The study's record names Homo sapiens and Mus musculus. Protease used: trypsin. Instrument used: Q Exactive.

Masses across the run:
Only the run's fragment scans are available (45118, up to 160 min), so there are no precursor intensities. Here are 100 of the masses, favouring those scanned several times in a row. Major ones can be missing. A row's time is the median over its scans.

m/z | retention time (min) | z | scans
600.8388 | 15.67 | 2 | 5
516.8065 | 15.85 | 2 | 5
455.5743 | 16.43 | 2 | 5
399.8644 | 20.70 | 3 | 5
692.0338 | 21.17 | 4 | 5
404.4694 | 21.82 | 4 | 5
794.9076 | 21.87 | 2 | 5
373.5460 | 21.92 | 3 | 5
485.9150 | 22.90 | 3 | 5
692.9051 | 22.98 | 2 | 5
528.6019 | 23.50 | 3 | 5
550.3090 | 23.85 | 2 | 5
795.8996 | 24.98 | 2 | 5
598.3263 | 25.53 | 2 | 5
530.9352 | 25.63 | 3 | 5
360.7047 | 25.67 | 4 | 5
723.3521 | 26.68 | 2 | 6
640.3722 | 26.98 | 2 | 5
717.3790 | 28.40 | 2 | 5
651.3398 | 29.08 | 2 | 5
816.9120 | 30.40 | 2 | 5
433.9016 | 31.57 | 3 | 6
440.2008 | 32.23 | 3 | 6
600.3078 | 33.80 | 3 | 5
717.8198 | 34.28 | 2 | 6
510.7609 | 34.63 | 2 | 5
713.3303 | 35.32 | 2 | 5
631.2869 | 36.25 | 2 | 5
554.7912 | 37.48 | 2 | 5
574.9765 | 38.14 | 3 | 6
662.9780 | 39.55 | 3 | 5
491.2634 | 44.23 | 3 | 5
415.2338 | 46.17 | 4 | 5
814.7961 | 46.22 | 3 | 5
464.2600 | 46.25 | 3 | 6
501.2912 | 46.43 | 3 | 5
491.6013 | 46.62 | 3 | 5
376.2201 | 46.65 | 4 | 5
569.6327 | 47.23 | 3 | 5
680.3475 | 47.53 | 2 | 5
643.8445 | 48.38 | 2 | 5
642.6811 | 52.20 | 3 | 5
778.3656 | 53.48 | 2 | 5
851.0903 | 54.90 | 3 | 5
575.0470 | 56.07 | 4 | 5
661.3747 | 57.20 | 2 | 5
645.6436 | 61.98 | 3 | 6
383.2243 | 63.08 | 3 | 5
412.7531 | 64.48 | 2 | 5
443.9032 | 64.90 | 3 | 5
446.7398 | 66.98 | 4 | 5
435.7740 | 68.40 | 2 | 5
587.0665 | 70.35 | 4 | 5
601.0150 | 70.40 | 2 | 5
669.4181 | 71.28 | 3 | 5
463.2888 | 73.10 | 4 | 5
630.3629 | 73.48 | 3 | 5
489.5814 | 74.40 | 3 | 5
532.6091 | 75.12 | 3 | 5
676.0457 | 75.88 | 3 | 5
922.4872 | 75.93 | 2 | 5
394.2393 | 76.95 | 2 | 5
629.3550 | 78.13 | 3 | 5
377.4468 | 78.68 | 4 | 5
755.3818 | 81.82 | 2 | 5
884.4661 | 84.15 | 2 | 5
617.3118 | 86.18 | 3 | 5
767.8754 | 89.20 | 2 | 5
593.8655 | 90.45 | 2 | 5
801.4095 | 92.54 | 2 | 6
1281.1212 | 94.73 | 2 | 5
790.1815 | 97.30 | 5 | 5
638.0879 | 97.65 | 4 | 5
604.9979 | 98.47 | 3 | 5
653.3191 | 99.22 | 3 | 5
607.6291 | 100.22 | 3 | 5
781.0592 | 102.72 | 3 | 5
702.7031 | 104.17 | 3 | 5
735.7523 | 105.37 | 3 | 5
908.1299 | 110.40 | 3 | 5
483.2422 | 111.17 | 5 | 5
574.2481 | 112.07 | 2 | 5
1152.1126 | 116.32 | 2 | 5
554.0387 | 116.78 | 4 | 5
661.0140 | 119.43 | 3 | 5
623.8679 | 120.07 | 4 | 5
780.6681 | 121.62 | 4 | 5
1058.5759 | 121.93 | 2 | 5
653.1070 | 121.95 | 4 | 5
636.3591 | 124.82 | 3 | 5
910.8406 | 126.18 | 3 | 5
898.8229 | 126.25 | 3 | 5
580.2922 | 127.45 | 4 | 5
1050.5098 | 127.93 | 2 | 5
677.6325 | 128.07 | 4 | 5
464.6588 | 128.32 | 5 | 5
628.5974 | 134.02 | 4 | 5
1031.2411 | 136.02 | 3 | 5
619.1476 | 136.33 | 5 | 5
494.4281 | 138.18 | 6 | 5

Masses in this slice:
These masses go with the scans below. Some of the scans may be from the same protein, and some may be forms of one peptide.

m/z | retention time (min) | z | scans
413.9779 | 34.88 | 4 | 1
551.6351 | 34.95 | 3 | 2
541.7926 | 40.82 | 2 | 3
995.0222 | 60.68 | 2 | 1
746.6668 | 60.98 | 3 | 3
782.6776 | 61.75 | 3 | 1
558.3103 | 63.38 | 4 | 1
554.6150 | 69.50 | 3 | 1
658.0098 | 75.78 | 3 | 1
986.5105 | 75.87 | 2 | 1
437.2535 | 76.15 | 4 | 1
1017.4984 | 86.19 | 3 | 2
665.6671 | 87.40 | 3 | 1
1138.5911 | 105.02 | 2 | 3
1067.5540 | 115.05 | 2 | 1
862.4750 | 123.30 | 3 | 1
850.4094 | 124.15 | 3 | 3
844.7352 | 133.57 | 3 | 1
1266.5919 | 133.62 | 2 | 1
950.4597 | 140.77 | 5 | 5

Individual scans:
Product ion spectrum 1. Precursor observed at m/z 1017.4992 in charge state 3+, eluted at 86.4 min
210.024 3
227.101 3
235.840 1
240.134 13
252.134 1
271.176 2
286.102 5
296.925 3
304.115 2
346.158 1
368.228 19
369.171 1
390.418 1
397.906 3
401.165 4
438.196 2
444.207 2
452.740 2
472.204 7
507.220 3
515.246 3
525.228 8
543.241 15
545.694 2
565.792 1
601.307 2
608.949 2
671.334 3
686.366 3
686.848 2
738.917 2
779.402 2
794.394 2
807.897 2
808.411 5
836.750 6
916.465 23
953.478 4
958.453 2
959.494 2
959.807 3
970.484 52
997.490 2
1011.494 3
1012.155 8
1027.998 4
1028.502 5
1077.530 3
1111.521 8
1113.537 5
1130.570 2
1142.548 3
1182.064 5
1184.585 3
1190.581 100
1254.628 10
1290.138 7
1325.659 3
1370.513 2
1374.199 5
Assigned peaks: y7++ (452.740); y9 +PE (1130.570); y9++ (565.792); y10++ +A (601.307); y12++ +AV (686.366); y14++ +NE (807.897); y17++ +PVE (970.484); y18++ +D (1027.998); y19++ +V (1077.530); y21++ +PE (1190.581); y22++ +K (1254.628); y23++ +A (1290.138); y24++ +A (1325.659); y25++ +P (1374.199); y25+++ (916.465); b3 +SSE (304.115); b4 +P (401.165); b5 +A (472.204); b6 +A (543.241); b7 +K (671.334); b11 (1111.521); y9-NH3 (1113.537); y10-NH3 (1184.585); y21-NH3++ (1182.064); b3-H2O (286.102); b6-H2O (525.228); a5 (444.207); a6 (515.246); precursor-H2O+++ (1011.494); int. EP (227.101); int. PAA (240.134); int. AAK (271.176); int. PAAK (368.228); y18++ isotope (1028.502)
Best candidate: SSEPAAKPEVDPVENEAVAPEFTNRNPR [probable]

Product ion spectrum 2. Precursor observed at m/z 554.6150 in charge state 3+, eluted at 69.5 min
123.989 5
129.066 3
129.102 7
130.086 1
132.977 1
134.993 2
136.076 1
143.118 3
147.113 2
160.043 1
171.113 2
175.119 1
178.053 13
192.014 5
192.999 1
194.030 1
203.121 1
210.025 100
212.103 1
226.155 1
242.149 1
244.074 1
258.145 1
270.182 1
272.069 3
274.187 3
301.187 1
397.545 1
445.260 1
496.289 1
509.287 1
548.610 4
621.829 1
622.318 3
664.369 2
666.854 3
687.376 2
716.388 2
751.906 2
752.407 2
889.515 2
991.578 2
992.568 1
Assigned peaks: y1 +K (147.113); y5 (664.369); y7 +PK (889.515); y7++ (445.260); y11++ (687.376); y1-H2O (129.102); y1-NH3 (130.086); y2-H2O (258.145); y10-H2O++ (621.829); y10-NH3++ (622.318); b2-NH3 (272.069); precursor-H2O+++ (548.610)
Best candidate: QC[+57.0215]LQENPKFLQEK [probable]

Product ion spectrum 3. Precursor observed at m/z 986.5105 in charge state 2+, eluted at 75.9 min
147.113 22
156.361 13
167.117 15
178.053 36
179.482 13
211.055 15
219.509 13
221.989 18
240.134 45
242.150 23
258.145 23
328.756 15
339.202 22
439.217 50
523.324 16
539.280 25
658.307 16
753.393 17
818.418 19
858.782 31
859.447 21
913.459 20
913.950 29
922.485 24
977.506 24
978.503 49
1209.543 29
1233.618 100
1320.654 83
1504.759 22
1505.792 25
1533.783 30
Assigned peaks: y1 +K (147.113); y3 +YE (439.217); y10 (1233.618); y11 +S (1320.654); y13 +AL (1504.759); b2 +[-17.0265]-QK (240.134); b3 +V (339.202); b5 +EA (539.280); b14 (1533.783); b16++ +YE (913.459); y2-H2O (258.145); y16-NH3++ (922.485); precursor-H2O++ (977.506); int. QI (242.150)
Best candidate: [-17.0265]-QKVEALSPGDRQQIYEK [secure]

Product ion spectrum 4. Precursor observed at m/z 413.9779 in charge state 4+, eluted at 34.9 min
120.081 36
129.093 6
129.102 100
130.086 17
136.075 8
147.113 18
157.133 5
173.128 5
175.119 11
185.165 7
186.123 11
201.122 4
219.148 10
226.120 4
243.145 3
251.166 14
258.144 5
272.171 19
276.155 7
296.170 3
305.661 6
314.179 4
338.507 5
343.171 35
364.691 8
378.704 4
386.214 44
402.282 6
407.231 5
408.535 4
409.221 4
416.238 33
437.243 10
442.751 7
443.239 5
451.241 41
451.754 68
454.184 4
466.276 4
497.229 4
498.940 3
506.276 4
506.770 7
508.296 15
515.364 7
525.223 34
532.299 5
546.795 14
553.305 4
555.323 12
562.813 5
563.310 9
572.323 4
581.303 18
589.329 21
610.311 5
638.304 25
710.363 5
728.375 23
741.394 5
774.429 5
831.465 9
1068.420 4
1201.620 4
Assigned peaks: y1 +K (147.113); y2 +E (276.155); y5 +GAK (532.299); y6 +G (589.329); y9 +GGK (831.465); y9++ (416.238); y10++ +A (451.754); y11++ +I (508.296); b5 (454.184); b6 +A (525.223); b7 +I (638.304); y1-H2O (129.102); y1-NH3 (130.086); y2-H2O (258.144); y9-H2O++ (407.231); y10-H2O++ (442.751); y10-NH3++ (443.239); a6 (497.229); a7 (610.311); int. GGK (243.145); int. AGGK (314.179)
Best candidate: MGHAGAIIAGGKGGAKEK [secure]

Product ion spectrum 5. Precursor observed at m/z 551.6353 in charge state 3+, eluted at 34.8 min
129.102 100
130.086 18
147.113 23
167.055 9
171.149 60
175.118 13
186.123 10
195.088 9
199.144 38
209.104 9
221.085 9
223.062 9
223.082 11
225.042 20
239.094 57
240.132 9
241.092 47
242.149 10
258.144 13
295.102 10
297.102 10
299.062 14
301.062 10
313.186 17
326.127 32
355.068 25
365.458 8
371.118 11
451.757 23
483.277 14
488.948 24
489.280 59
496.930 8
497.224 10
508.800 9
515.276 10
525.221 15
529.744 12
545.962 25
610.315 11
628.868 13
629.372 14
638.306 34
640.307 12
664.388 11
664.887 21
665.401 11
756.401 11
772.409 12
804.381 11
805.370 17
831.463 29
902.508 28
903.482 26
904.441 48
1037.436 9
Same neutral mass as scan 4, in a different charge state and at about the same time. Recurring here: scan 4's b6, b7, y1, y9 and y10++.
Assigned peaks: y1 +K (147.113); y9 (831.463); y10 +A (902.508); y10++ (451.757); y14++ (628.868); y15++ +A (664.388); y16+++ +H (488.948); b3 +MGH (326.127); b6 +AGA (525.221); b7 +I (638.306); y1-H2O (129.102); y1-NH3 (130.086); y2-H2O (258.144); y5-NH3 (515.276); a6 (497.224); a7 (610.315); precursor-NH3+++ (545.962); int. GAI (242.149); int. AGAI (313.186); y14++ isotope (629.372)
Best candidate: MGHAGAIIAGGKGGAKEK [probable]

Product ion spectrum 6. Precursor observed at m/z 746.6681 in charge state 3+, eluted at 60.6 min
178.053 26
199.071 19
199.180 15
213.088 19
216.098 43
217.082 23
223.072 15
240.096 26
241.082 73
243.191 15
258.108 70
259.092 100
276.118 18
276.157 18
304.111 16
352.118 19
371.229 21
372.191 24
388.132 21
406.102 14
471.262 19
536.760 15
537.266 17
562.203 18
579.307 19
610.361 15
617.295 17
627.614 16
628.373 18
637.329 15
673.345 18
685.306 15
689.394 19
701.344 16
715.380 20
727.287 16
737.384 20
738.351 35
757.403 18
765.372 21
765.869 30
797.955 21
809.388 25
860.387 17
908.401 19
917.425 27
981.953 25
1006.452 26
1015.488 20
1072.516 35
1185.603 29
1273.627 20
Assigned peaks: y2 +EQ (276.118); b3 +KLE (371.229); b5 +KE (628.373); b6 +E (757.403); b8 +EE (1015.488); b9 +G (1072.516); b9++ (536.760); b10 +I (1185.603); b12++ +SQ[+0.9840] (701.344); b13++ +E (765.869); b14++ +S (809.388); b16++ +SE (917.425); b17++ +E (981.953); y2-H2O (258.108); y2-NH3 (259.092); y3-NH3 (388.132); b5-H2O (610.361); b16-H2O++ (908.401); int. SQ[+0.9840]-H2O (199.071); int. SQ[+0.9840] (217.082); b9++ isotope (537.266)
Best candidate: KLEKEEEEGISQ[+0.9840]ESSEEEQ [favoured]; KLEKEEEEGISQESSEEEQ via the M+1 peak [outside chance]
Either deamidation, or the instrument picked a heavier isotope.

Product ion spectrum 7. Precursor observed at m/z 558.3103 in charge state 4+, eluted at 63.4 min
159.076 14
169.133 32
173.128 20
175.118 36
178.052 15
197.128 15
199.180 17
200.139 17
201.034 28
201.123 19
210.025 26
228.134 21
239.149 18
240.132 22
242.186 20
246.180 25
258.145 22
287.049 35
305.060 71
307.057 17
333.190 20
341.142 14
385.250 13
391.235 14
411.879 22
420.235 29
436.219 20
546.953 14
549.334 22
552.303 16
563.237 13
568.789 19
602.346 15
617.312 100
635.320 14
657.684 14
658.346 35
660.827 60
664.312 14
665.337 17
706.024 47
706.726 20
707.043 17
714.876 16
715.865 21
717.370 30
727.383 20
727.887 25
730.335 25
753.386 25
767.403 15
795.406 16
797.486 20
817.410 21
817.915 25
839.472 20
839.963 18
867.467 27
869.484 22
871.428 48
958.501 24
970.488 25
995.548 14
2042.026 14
Assigned peaks: y4 (552.303); y9++ (568.789); y10++ +P (617.312); y10+++ (411.879); y11++ +S (660.827); y12++ +L (717.370); y14++ +EA (817.410); b2 +LK (242.186); b7 (797.486); b15++ (839.963); y2-H2O (258.145); y14++ isotope (817.915)
Best candidate: LKQKVEALSPGDRQQIYEK [probable]

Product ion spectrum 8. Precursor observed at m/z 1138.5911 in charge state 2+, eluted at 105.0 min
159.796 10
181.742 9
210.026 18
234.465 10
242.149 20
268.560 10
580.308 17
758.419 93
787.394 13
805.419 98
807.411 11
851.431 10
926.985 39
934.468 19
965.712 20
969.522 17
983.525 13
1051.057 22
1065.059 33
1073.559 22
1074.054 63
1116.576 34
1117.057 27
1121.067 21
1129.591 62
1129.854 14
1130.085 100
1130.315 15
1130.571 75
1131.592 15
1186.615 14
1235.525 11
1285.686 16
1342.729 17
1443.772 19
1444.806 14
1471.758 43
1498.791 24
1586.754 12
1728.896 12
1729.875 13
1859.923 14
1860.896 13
Assigned peaks: y4 (580.308); y6 +PQ (805.419); y7 +E (934.468); y13++ (758.419); b2 +LQ (242.149); b12 (1186.615); b13 +R (1342.729); b14 +E (1471.758); b17++ +PQR (926.985); b18++ +I (983.525); b19++ +Y (1065.059); y10-NH3 (1285.686); y13-NH3 (1498.791); y15-NH3 (1728.896); y16-NH3 (1859.923); precursor-H2O++ (1129.591); precursor-NH3++ (1130.085)
Best candidate: LQSAMTEGGVVLREPQRIYE [probable]

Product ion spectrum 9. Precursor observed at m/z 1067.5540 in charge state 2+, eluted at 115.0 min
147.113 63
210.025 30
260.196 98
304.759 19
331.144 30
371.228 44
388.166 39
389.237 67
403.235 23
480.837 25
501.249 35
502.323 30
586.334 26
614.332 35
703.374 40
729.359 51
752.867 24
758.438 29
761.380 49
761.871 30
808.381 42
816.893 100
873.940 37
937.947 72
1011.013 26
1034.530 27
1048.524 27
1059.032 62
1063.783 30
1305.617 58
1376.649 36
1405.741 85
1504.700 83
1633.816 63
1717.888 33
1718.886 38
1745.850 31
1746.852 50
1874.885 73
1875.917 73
Assigned peaks: y1 +K (147.113); y2 +L (260.196); y3 +E (389.237); y4 +I (502.323); y6 +QQ (758.438); y11 (1405.741); y11++ (703.374); y17++ (1011.013); b3 +LGC[+57.0215] (331.144); b4 +G (388.166); b5 +L (501.249); b6 +L (614.332); b7 +D (729.359); b9 +YR (1048.524); b11 +EQ (1305.617); b12 +A (1376.649); b13 +Q (1504.700); b13++ (752.867); b14++ +Q (816.893); b15 +I (1745.850); b16 +E (1874.885); b16++ (937.947); y3-H2O (371.228); b14-NH3++ (808.381); a6 (586.334); precursor-NH3++ (1059.032); b15 isotope (1746.852)
Best candidate: LGC[+57.0215]GLLDYREQAQQIELK [secure]

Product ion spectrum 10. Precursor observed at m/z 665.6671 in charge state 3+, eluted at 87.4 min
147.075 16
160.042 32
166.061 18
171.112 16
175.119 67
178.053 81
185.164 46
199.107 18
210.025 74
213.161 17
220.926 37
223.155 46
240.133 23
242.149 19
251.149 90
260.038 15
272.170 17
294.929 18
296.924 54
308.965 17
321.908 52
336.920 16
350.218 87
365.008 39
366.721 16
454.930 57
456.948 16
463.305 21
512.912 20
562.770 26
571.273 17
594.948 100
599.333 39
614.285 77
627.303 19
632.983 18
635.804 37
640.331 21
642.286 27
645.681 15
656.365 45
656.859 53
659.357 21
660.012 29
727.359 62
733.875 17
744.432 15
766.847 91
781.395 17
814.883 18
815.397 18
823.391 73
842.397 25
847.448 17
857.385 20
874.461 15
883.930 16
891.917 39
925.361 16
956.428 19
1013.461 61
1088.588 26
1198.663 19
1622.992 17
Assigned peaks: y1 +R (175.119); y5 (614.285); y6 +L (727.359); y7 +D (842.397); y8 +N (956.428); y9 +G (1013.461); y10++ +K (571.273); y11++ +E (635.804); y13++ +FD (766.847); y14++ +L (823.391); y15++ +H (891.917); y15+++ (594.948); b2 +VI (213.161); b3 +H (350.218); b4 +L (463.305); y10-NH3++ (562.770); y14-NH3++ (814.883); a2 (185.164)
Best candidate: VIHLFDEKGNDLGNMHR [secure]

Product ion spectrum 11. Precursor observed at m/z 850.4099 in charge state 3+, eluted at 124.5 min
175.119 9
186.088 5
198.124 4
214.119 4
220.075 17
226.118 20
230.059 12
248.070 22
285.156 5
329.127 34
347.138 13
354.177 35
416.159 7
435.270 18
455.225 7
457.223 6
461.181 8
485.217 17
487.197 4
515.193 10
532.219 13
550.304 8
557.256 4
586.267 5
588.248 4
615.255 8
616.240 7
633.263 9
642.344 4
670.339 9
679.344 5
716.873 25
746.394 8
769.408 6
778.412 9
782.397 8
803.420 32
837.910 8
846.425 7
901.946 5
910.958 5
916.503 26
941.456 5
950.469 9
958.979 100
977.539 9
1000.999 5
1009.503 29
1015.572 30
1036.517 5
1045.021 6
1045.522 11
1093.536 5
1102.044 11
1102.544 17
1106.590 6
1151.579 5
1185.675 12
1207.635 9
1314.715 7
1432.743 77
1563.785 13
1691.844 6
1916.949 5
Assigned peaks: y1 +R (175.119); y3 +FL (435.270); y4 +D (550.304); y5 +E (679.344); y6 +V (778.412); y8 +KA (977.539); y9 +E (1106.590); y10 +T (1207.635); y12 +PQ (1432.743); y12++ (716.873); y13 +M (1563.785); y13++ (782.397); y14 +Q (1691.844); y14++ (846.425); y16 +PQ (1916.949); y16++ (958.979); y17++ +T (1009.503); y18++ +A (1045.021); y19++ +N (1102.044); y20++ +V (1151.579); b2 +C[+57.0215]S (248.070); b3 +V (347.138); b4 +N (461.181); b5 +A (532.219); b6 +T (633.263); y14-NH3++ (837.910); y15-NH3++ (901.946); y16-NH3++ (950.469); y17-NH3++ (1000.999); y18-NH3++ (1036.517); y19-NH3++ (1093.536); b2-H2O (230.059); b3-H2O (329.127); b5-NH3 (515.193); b6-H2O (615.255); b6-NH3 (616.240); a2 (220.075); int. NA (186.088); int. PQ-CO (198.124); int. VN (214.119); int. PQ (226.118); int. VNA (285.156); int. PQQ (354.177); int. TPQQ (455.225); int. PQQM (485.217); y18++ isotope (1045.522); y19++ isotope (1102.544)
Best candidate: C[+57.0215]SVNATPQQMPQTEKAVEDFLR [secure]

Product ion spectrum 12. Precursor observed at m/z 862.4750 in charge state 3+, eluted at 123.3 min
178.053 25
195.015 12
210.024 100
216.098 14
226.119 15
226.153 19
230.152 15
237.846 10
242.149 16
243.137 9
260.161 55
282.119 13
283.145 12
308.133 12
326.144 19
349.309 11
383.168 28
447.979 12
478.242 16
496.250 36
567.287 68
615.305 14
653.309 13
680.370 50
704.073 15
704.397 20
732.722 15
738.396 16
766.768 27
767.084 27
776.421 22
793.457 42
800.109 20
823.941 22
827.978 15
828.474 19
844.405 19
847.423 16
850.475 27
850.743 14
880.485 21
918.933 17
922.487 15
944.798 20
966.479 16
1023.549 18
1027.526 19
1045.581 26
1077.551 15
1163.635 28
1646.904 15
Assigned peaks: y2 +IQ (260.161); y19++ (1045.581); b3 +STH (326.144); b4 +G (383.168); b5 +L (496.250); b6 +A (567.287); b7 +I (680.370); b8 +L (793.457); b9 +G (850.475); b22++ (1163.635); y2-H2O (242.149); y2-NH3 (243.137); b3-H2O (308.133); b5-H2O (478.242)
Best candidate: STHGLAILGPENPKIAKDPSWIIQ [probable]

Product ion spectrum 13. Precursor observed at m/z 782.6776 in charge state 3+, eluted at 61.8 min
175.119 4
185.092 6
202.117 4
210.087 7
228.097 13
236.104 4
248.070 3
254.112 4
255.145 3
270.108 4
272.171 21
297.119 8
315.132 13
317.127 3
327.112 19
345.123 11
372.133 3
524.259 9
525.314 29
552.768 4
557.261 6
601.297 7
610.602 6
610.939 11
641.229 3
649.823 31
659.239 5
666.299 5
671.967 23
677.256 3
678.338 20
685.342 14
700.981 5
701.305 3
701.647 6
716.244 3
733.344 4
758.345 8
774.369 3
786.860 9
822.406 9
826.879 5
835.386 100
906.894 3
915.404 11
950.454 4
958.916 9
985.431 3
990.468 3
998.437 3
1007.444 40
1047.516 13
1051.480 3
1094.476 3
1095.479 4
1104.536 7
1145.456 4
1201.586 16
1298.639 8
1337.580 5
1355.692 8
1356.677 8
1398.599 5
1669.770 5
Assigned peaks: y1 +R (175.119); y2 +P (272.171); y5 +PGV (525.314); y6 +C[+57.0215] (685.342); y7 +H (822.406); y9 +GA (950.454); y10 +P (1047.516); y10++ (524.259); y11 +G (1104.536); y11++ (552.768); y12 +P (1201.586); y12++ (601.297); y13 +P (1298.639); y13++ (649.823); y14++ +G (678.338); y15++ +C[+57.0215] (758.345); y16++ +G (786.860); y17 +P (1669.770); y17++ (835.386); y18++ +C[+57.0215] (915.404); y19++ +S (958.916); y20++ +P (1007.444); y22++ +SS (1094.476); b7 (677.256); y2-NH3 (255.145); y17-NH3++ (826.879); y18-NH3++ (906.894); y20-H2O++ (998.437); b3-H2O (228.097); b4-H2O (315.132); b7-H2O (659.239); int. SP (185.092); int. SC[+57.0215] (248.070); int. PSC[+57.0215]-H2O (327.112); int. PSC[+57.0215] (345.123); int. PGC[+57.0215]G (372.133)
Best candidate: ASSSPSC[+57.0215]PGC[+57.0215]GPPGPGAHC[+57.0215]PGVPR [secure]

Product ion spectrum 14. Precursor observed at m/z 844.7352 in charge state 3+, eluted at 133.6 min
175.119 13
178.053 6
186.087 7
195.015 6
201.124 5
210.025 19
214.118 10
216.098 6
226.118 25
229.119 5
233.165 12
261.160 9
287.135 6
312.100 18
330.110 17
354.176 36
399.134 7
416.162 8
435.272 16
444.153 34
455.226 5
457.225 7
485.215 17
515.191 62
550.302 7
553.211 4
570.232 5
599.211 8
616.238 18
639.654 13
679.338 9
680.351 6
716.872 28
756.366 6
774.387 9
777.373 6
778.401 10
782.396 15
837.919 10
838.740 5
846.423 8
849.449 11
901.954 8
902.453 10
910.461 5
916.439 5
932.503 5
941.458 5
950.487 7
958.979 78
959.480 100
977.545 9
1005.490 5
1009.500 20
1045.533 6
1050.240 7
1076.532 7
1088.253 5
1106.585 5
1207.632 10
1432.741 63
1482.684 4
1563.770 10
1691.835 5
Compared with scan 11, this peptide measures about 17.02 Da lighter. Recurring here: scan 11's y12, y12++, y13, y13++, y14, y14++, y16++ and y17++. Moved by the same mass: scan 11's b3 to 330.110, b4 to 444.153, b5 to 515.191, b6 to 616.238.
Assigned peaks: y1 +R (175.119); y3 +FL (435.272); y4 +D (550.302); y5 +E (679.338); y6 +V (778.401); y7 +A (849.449); y8 +K (977.545); y9 +E (1106.585); y10 +T (1207.632); y12 +PQ (1432.741); y12++ (716.872); y13 +M (1563.770); y13++ (782.396); y14 +Q (1691.835); y14++ (846.423); y15++ +Q (910.461); y16++ +P (958.979); y17++ +T (1009.500); b3 +C[+39.9949]SV (330.110); b4 +N (444.153); b5 +A (515.191); b6 +T (616.238); y14-NH3++ (837.919); b3-H2O (312.100); b6-NH3 (599.211); a4 (416.162); precursor-H2O+++ (838.740); int. NA (186.087); int. VE-CO (201.124); int. VN (214.118); int. PQ (226.118); int. VE (229.119); int. FL-CO (233.165); int. FL (261.160); int. NAT (287.135); int. PQQ (354.176); int. TPQQ (455.226); int. PQQM (485.215); y16++ isotope (959.480)
Best candidate: C[+39.9949]SVNATPQQMPQTEKAVEDFLR [favoured]

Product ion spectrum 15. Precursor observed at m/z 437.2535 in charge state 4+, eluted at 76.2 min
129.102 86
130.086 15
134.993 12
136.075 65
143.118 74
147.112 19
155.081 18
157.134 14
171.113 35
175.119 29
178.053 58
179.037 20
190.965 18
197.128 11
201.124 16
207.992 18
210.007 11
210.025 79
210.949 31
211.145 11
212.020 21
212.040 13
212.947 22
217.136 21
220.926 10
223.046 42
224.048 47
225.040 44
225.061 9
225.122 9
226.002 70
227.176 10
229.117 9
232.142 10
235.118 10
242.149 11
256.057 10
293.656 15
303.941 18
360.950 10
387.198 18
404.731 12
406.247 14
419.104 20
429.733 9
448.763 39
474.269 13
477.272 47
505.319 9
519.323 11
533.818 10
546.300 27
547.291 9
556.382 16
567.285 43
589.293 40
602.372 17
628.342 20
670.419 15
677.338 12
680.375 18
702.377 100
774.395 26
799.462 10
Assigned peaks: y1 +K (147.112); y5 (556.382); y6 +N (670.419); y7 +E (799.462); y8++ +P (448.763); y9++ +G (477.272); y10++ +L (533.818); b6 (567.285); b7 +I (680.375); b10++ +LGP (474.269); y1-H2O (129.102); y1-NH3 (130.086); y2-NH3 (201.124)
Best candidate: STHGLAILGPENPKIAK [secure]

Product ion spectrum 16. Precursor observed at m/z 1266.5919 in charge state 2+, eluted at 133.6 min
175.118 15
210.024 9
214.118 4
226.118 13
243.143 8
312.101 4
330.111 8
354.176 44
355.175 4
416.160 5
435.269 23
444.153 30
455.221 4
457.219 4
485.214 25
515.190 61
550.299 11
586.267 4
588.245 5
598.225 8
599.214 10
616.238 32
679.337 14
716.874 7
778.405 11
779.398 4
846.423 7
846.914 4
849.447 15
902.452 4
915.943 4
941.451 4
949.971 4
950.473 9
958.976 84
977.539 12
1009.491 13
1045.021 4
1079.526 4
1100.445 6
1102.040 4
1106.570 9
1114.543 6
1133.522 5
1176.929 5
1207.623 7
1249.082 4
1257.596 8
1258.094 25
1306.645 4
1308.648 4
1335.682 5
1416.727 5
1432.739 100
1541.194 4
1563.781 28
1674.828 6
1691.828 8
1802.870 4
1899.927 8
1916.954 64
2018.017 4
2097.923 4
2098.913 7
Against scan 11, this peptide measures about 17.04 Da lighter. Recurring here: scan 11's y13, y14, y14++, y16, y16++, y17++, y18++ and y19++. Shifted by that mass: that scan's b4 to 444.153, b5 to 515.190, b6 to 616.238.
Assigned peaks: y1 +R (175.118); y3 +FL (435.269); y4 +D (550.299); y5 +E (679.337); y6 +V (778.405); y7 +A (849.447); y8 +K (977.539); y9 +E (1106.570); y10 +T (1207.623); y11 +Q (1335.682); y12 +P (1432.739); y12++ (716.874); y13 +M (1563.781); y14 +Q (1691.828); y14++ (846.423); y16 +PQ (1916.954); y16++ (958.976); y17 +T (2018.017); y17++ (1009.491); y18++ +A (1045.021); y19++ +N (1102.040); b3 +C[+39.9949]SV (330.111); b4 +N (444.153); b5 +A (515.190); b6 +T (616.238); b10 (1100.445); b19 (2097.923); y14-NH3 (1674.828); y15-NH3 (1802.870); y16-NH3 (1899.927); y16-H2O++ (949.971); y16-NH3++ (950.473); b3-H2O (312.101); b6-H2O (598.225); b6-NH3 (599.214); a4 (416.160); a6 (588.245); precursor-H2O++ (1257.596); precursor-NH3++ (1258.094); int. VN (214.118); int. PQ (226.118); int. PQQ (354.176); int. TPQQ (455.221); int. PQQM (485.214); b19 isotope (2098.913)
Best candidate: C[+39.9949]SVNATPQQMPQTEKAVEDFLR [favoured]

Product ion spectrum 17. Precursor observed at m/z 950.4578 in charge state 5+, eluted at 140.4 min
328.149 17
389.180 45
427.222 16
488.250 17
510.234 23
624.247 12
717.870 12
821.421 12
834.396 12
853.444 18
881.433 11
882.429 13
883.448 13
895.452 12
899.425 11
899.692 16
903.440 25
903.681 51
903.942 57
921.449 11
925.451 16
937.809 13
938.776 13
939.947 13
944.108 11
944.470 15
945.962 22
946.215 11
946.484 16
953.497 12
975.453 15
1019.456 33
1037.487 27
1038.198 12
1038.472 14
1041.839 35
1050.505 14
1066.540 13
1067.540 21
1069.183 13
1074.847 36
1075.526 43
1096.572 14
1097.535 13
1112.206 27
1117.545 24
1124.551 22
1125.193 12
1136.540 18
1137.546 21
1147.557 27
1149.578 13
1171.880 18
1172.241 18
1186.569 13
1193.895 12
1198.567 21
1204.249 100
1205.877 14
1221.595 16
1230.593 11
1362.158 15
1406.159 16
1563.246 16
Assigned peaks: y17++ (881.433); b12 (1149.578)
Best candidate: GTDFASSLLGLSFLSYHTHTHTHTHTHTHTHTHILQVASSGVSS [outside chance]

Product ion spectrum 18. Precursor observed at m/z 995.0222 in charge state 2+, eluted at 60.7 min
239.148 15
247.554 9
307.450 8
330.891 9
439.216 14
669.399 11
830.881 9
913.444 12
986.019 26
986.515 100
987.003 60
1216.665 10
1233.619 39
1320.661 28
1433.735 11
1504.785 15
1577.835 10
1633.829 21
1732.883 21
Compared with scan 3, this peptide measures about 17.02 Da heavier. Recurring here: scan 3's y3, y10, y11 and y13.
Assigned peaks: y3 +YEK (439.216); y10 (1233.619); y11 +S (1320.661); y12 +L (1433.735); y13 +A (1504.785); y14 +E (1633.829); y15 +V (1732.883); b6 (669.399); b2-H2O (239.148); b16-NH3++ (913.444); precursor-H2O++ (986.019); precursor-NH3++ (986.515)
Best candidate: QKVEALSPGDRQQIYEK [probable]

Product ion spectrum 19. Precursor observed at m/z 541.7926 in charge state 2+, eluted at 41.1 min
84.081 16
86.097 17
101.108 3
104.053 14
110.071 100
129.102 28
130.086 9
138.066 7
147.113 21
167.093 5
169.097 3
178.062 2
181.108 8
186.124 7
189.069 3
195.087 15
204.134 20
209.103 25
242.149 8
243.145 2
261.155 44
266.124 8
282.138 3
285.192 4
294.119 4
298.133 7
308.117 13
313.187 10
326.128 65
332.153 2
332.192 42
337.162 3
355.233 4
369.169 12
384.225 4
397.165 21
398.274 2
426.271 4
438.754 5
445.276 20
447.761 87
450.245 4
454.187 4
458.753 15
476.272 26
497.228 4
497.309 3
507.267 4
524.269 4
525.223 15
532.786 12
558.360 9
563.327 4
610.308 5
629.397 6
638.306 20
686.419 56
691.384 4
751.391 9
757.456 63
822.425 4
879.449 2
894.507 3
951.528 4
Compared with scan 4, the neutral mass is about 570.31 Da lighter. Recurring here: scan 4's b5, b6, b7 and y1. Shifted by that mass: scan 4's y9 to 261.155 (y3 here).
Assigned peaks: y1 +K (147.113); y2 +G (204.134); y3 +G (261.155); y4 +A (332.192); y5 +I (445.276); y6 +I (558.360); y7 +A (629.397); y8 +G (686.419); y9 +A (757.456); y10 +H (894.507); y10++ (447.761); y11 +G (951.528); y11++ (476.272); b2 +MG (189.069); b3 +H (326.128); b4 +A (397.165); b5 +G (454.187); b6 +A (525.223); b7 +I (638.306); b8 +I (751.391); b9 +A (822.425); b10 +G (879.449); y1-H2O (129.102); y1-NH3 (130.086); y2-H2O (186.124); y3-H2O (243.145); b3-H2O (308.117); a3 (298.133); a4 (369.169); a6 (497.228); a7 (610.308); precursor-H2O++ (532.786); int. GH-CO (167.093); int. HA-CO (181.108); int. GH (195.087); int. HA (209.103); int. GAI (242.149); int. GHA (266.124); int. AGAI (313.187); int. HAGA (337.162); int. GAII (355.233); immonium K-NH3 (84.081); immonium L/I (86.097); immonium K (101.108); immonium M (104.053); immonium H (110.071)
Best candidate: MGHAGAIIAGGK [secure]

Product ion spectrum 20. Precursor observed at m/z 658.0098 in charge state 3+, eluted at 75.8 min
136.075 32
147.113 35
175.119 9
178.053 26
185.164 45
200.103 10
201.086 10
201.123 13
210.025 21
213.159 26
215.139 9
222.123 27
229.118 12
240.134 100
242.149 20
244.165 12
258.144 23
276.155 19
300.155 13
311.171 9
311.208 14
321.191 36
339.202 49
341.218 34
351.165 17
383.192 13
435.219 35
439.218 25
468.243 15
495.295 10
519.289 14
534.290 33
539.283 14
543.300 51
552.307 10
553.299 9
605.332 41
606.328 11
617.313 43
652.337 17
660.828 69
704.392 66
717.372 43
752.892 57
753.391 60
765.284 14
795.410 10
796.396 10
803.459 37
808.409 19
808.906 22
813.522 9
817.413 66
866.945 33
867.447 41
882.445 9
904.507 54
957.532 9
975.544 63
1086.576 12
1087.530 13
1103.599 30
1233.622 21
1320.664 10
Same neutral mass as scan 3, at another charge and at about the same time. Recurring here: that scan's b2, b3, b5, y1, y3, y10 and y11.
Assigned peaks: y1 +K (147.113); y2 +E (276.155); y3 +Y (439.218); y4 +I (552.307); y10 (1233.622); y10++ (617.313); y11 +S (1320.664); y11++ (660.828); y12++ +L (717.372); y13++ +A (752.892); y14++ +E (817.413); y15++ +V (866.945); b2 +[-17.0265]-QK (240.134); b3 +V (339.202); b4 +E (468.243); b5 +A (539.283); y2-H2O (258.144); y4-H2O (534.290); y14-NH3++ (808.906); b2-H2O (222.123); b3-H2O (321.191); a3 (311.208); precursor-NH3+++ (652.337); int. EA (201.086); int. LS (201.123); int. VE (229.118); int. QI (242.149); int. VEA (300.155); immonium Y (136.075); y13++ isotope (753.391); y15++ isotope (867.447)
Best candidate: [-17.0265]-QKVEALSPGDRQQIYEK [secure]

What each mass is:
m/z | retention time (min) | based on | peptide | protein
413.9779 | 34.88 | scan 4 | MGHAGAIIAGGKGGAKEK | SUCLG1
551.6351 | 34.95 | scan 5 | MGHAGAIIAGGKGGAKEK | SUCLG1
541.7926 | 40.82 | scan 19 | MGHAGAIIAGGK | SUCLG1
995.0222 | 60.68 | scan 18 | QKVEALSPGDRQQIYEK | PITRM1
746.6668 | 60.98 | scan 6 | KLEKEEEEGISQ[+0.9840]ESSEEEQ (uncertain) | HMGA1
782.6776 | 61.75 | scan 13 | ASSSPSC[+57.0215]PGC[+57.0215]GPPGPGAHC[+57.0215]PGVPR | NT5DC2
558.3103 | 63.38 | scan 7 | LKQKVEALSPGDRQQIYEK | PITRM1
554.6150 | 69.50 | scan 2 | QC[+57.0215]LQENPKFLQEK | PITRM1
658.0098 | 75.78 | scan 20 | [-17.0265]-QKVEALSPGDRQQIYEK | PITRM1
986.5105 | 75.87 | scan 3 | [-17.0265]-QKVEALSPGDRQQIYEK | PITRM1
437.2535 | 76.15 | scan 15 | STHGLAILGPENPKIAK | PITRM1
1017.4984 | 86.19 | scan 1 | SSEPAAKPEVDPVENEAVAPEFTNRNPR | MRPL18
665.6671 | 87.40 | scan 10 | VIHLFDEKGNDLGNMHR | MTIF3
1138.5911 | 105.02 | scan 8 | LQSAMTEGGVVLREPQRIYE | MRPL18
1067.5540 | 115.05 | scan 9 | LGC[+57.0215]GLLDYREQAQQIELK | PITRM1
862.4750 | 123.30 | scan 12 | STHGLAILGPENPKIAKDPSWIIQ | PITRM1
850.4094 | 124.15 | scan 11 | C[+57.0215]SVNATPQQMPQTEKAVEDFLR | PITRM1
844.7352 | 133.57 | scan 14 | C[+39.9949]SVNATPQQMPQTEKAVEDFLR (uncertain) | PITRM1, if the peptide is right
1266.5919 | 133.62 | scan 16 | C[+39.9949]SVNATPQQMPQTEKAVEDFLR (uncertain) | PITRM1, if the peptide is right
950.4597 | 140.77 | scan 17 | GTDFASSLLGLSFLSYHTHTHTHTHTHTHTHTHILQVASSGVSS (only a guess) | -

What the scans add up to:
- Scans 1 and 8: 2 peptides of Large ribosomal subunit protein uL18m (MRPL18, Q9H0U6). These scans cover residues 27-54 and 161-180 of its 180 residues.
- Scans 2, 3, 7, 9, 11, 12, 15, 18 and 20: 7 peptides of Presequence protease, mitochondrial (PITRM1, Q5JRX3). These scans cover residues 476-488, 522-540, 625-642, 780-801 and 1014-1037 of its 1037 residues. Scans 14 and 16 may belong here too.
- Scans 4, 5 and 19: 2 peptides of Succinate--CoA ligase [ADP/GDP-forming] subunit alpha, mitochondrial (SUCLG1, P53597). These scans cover residues 297-314 of its 346 residues.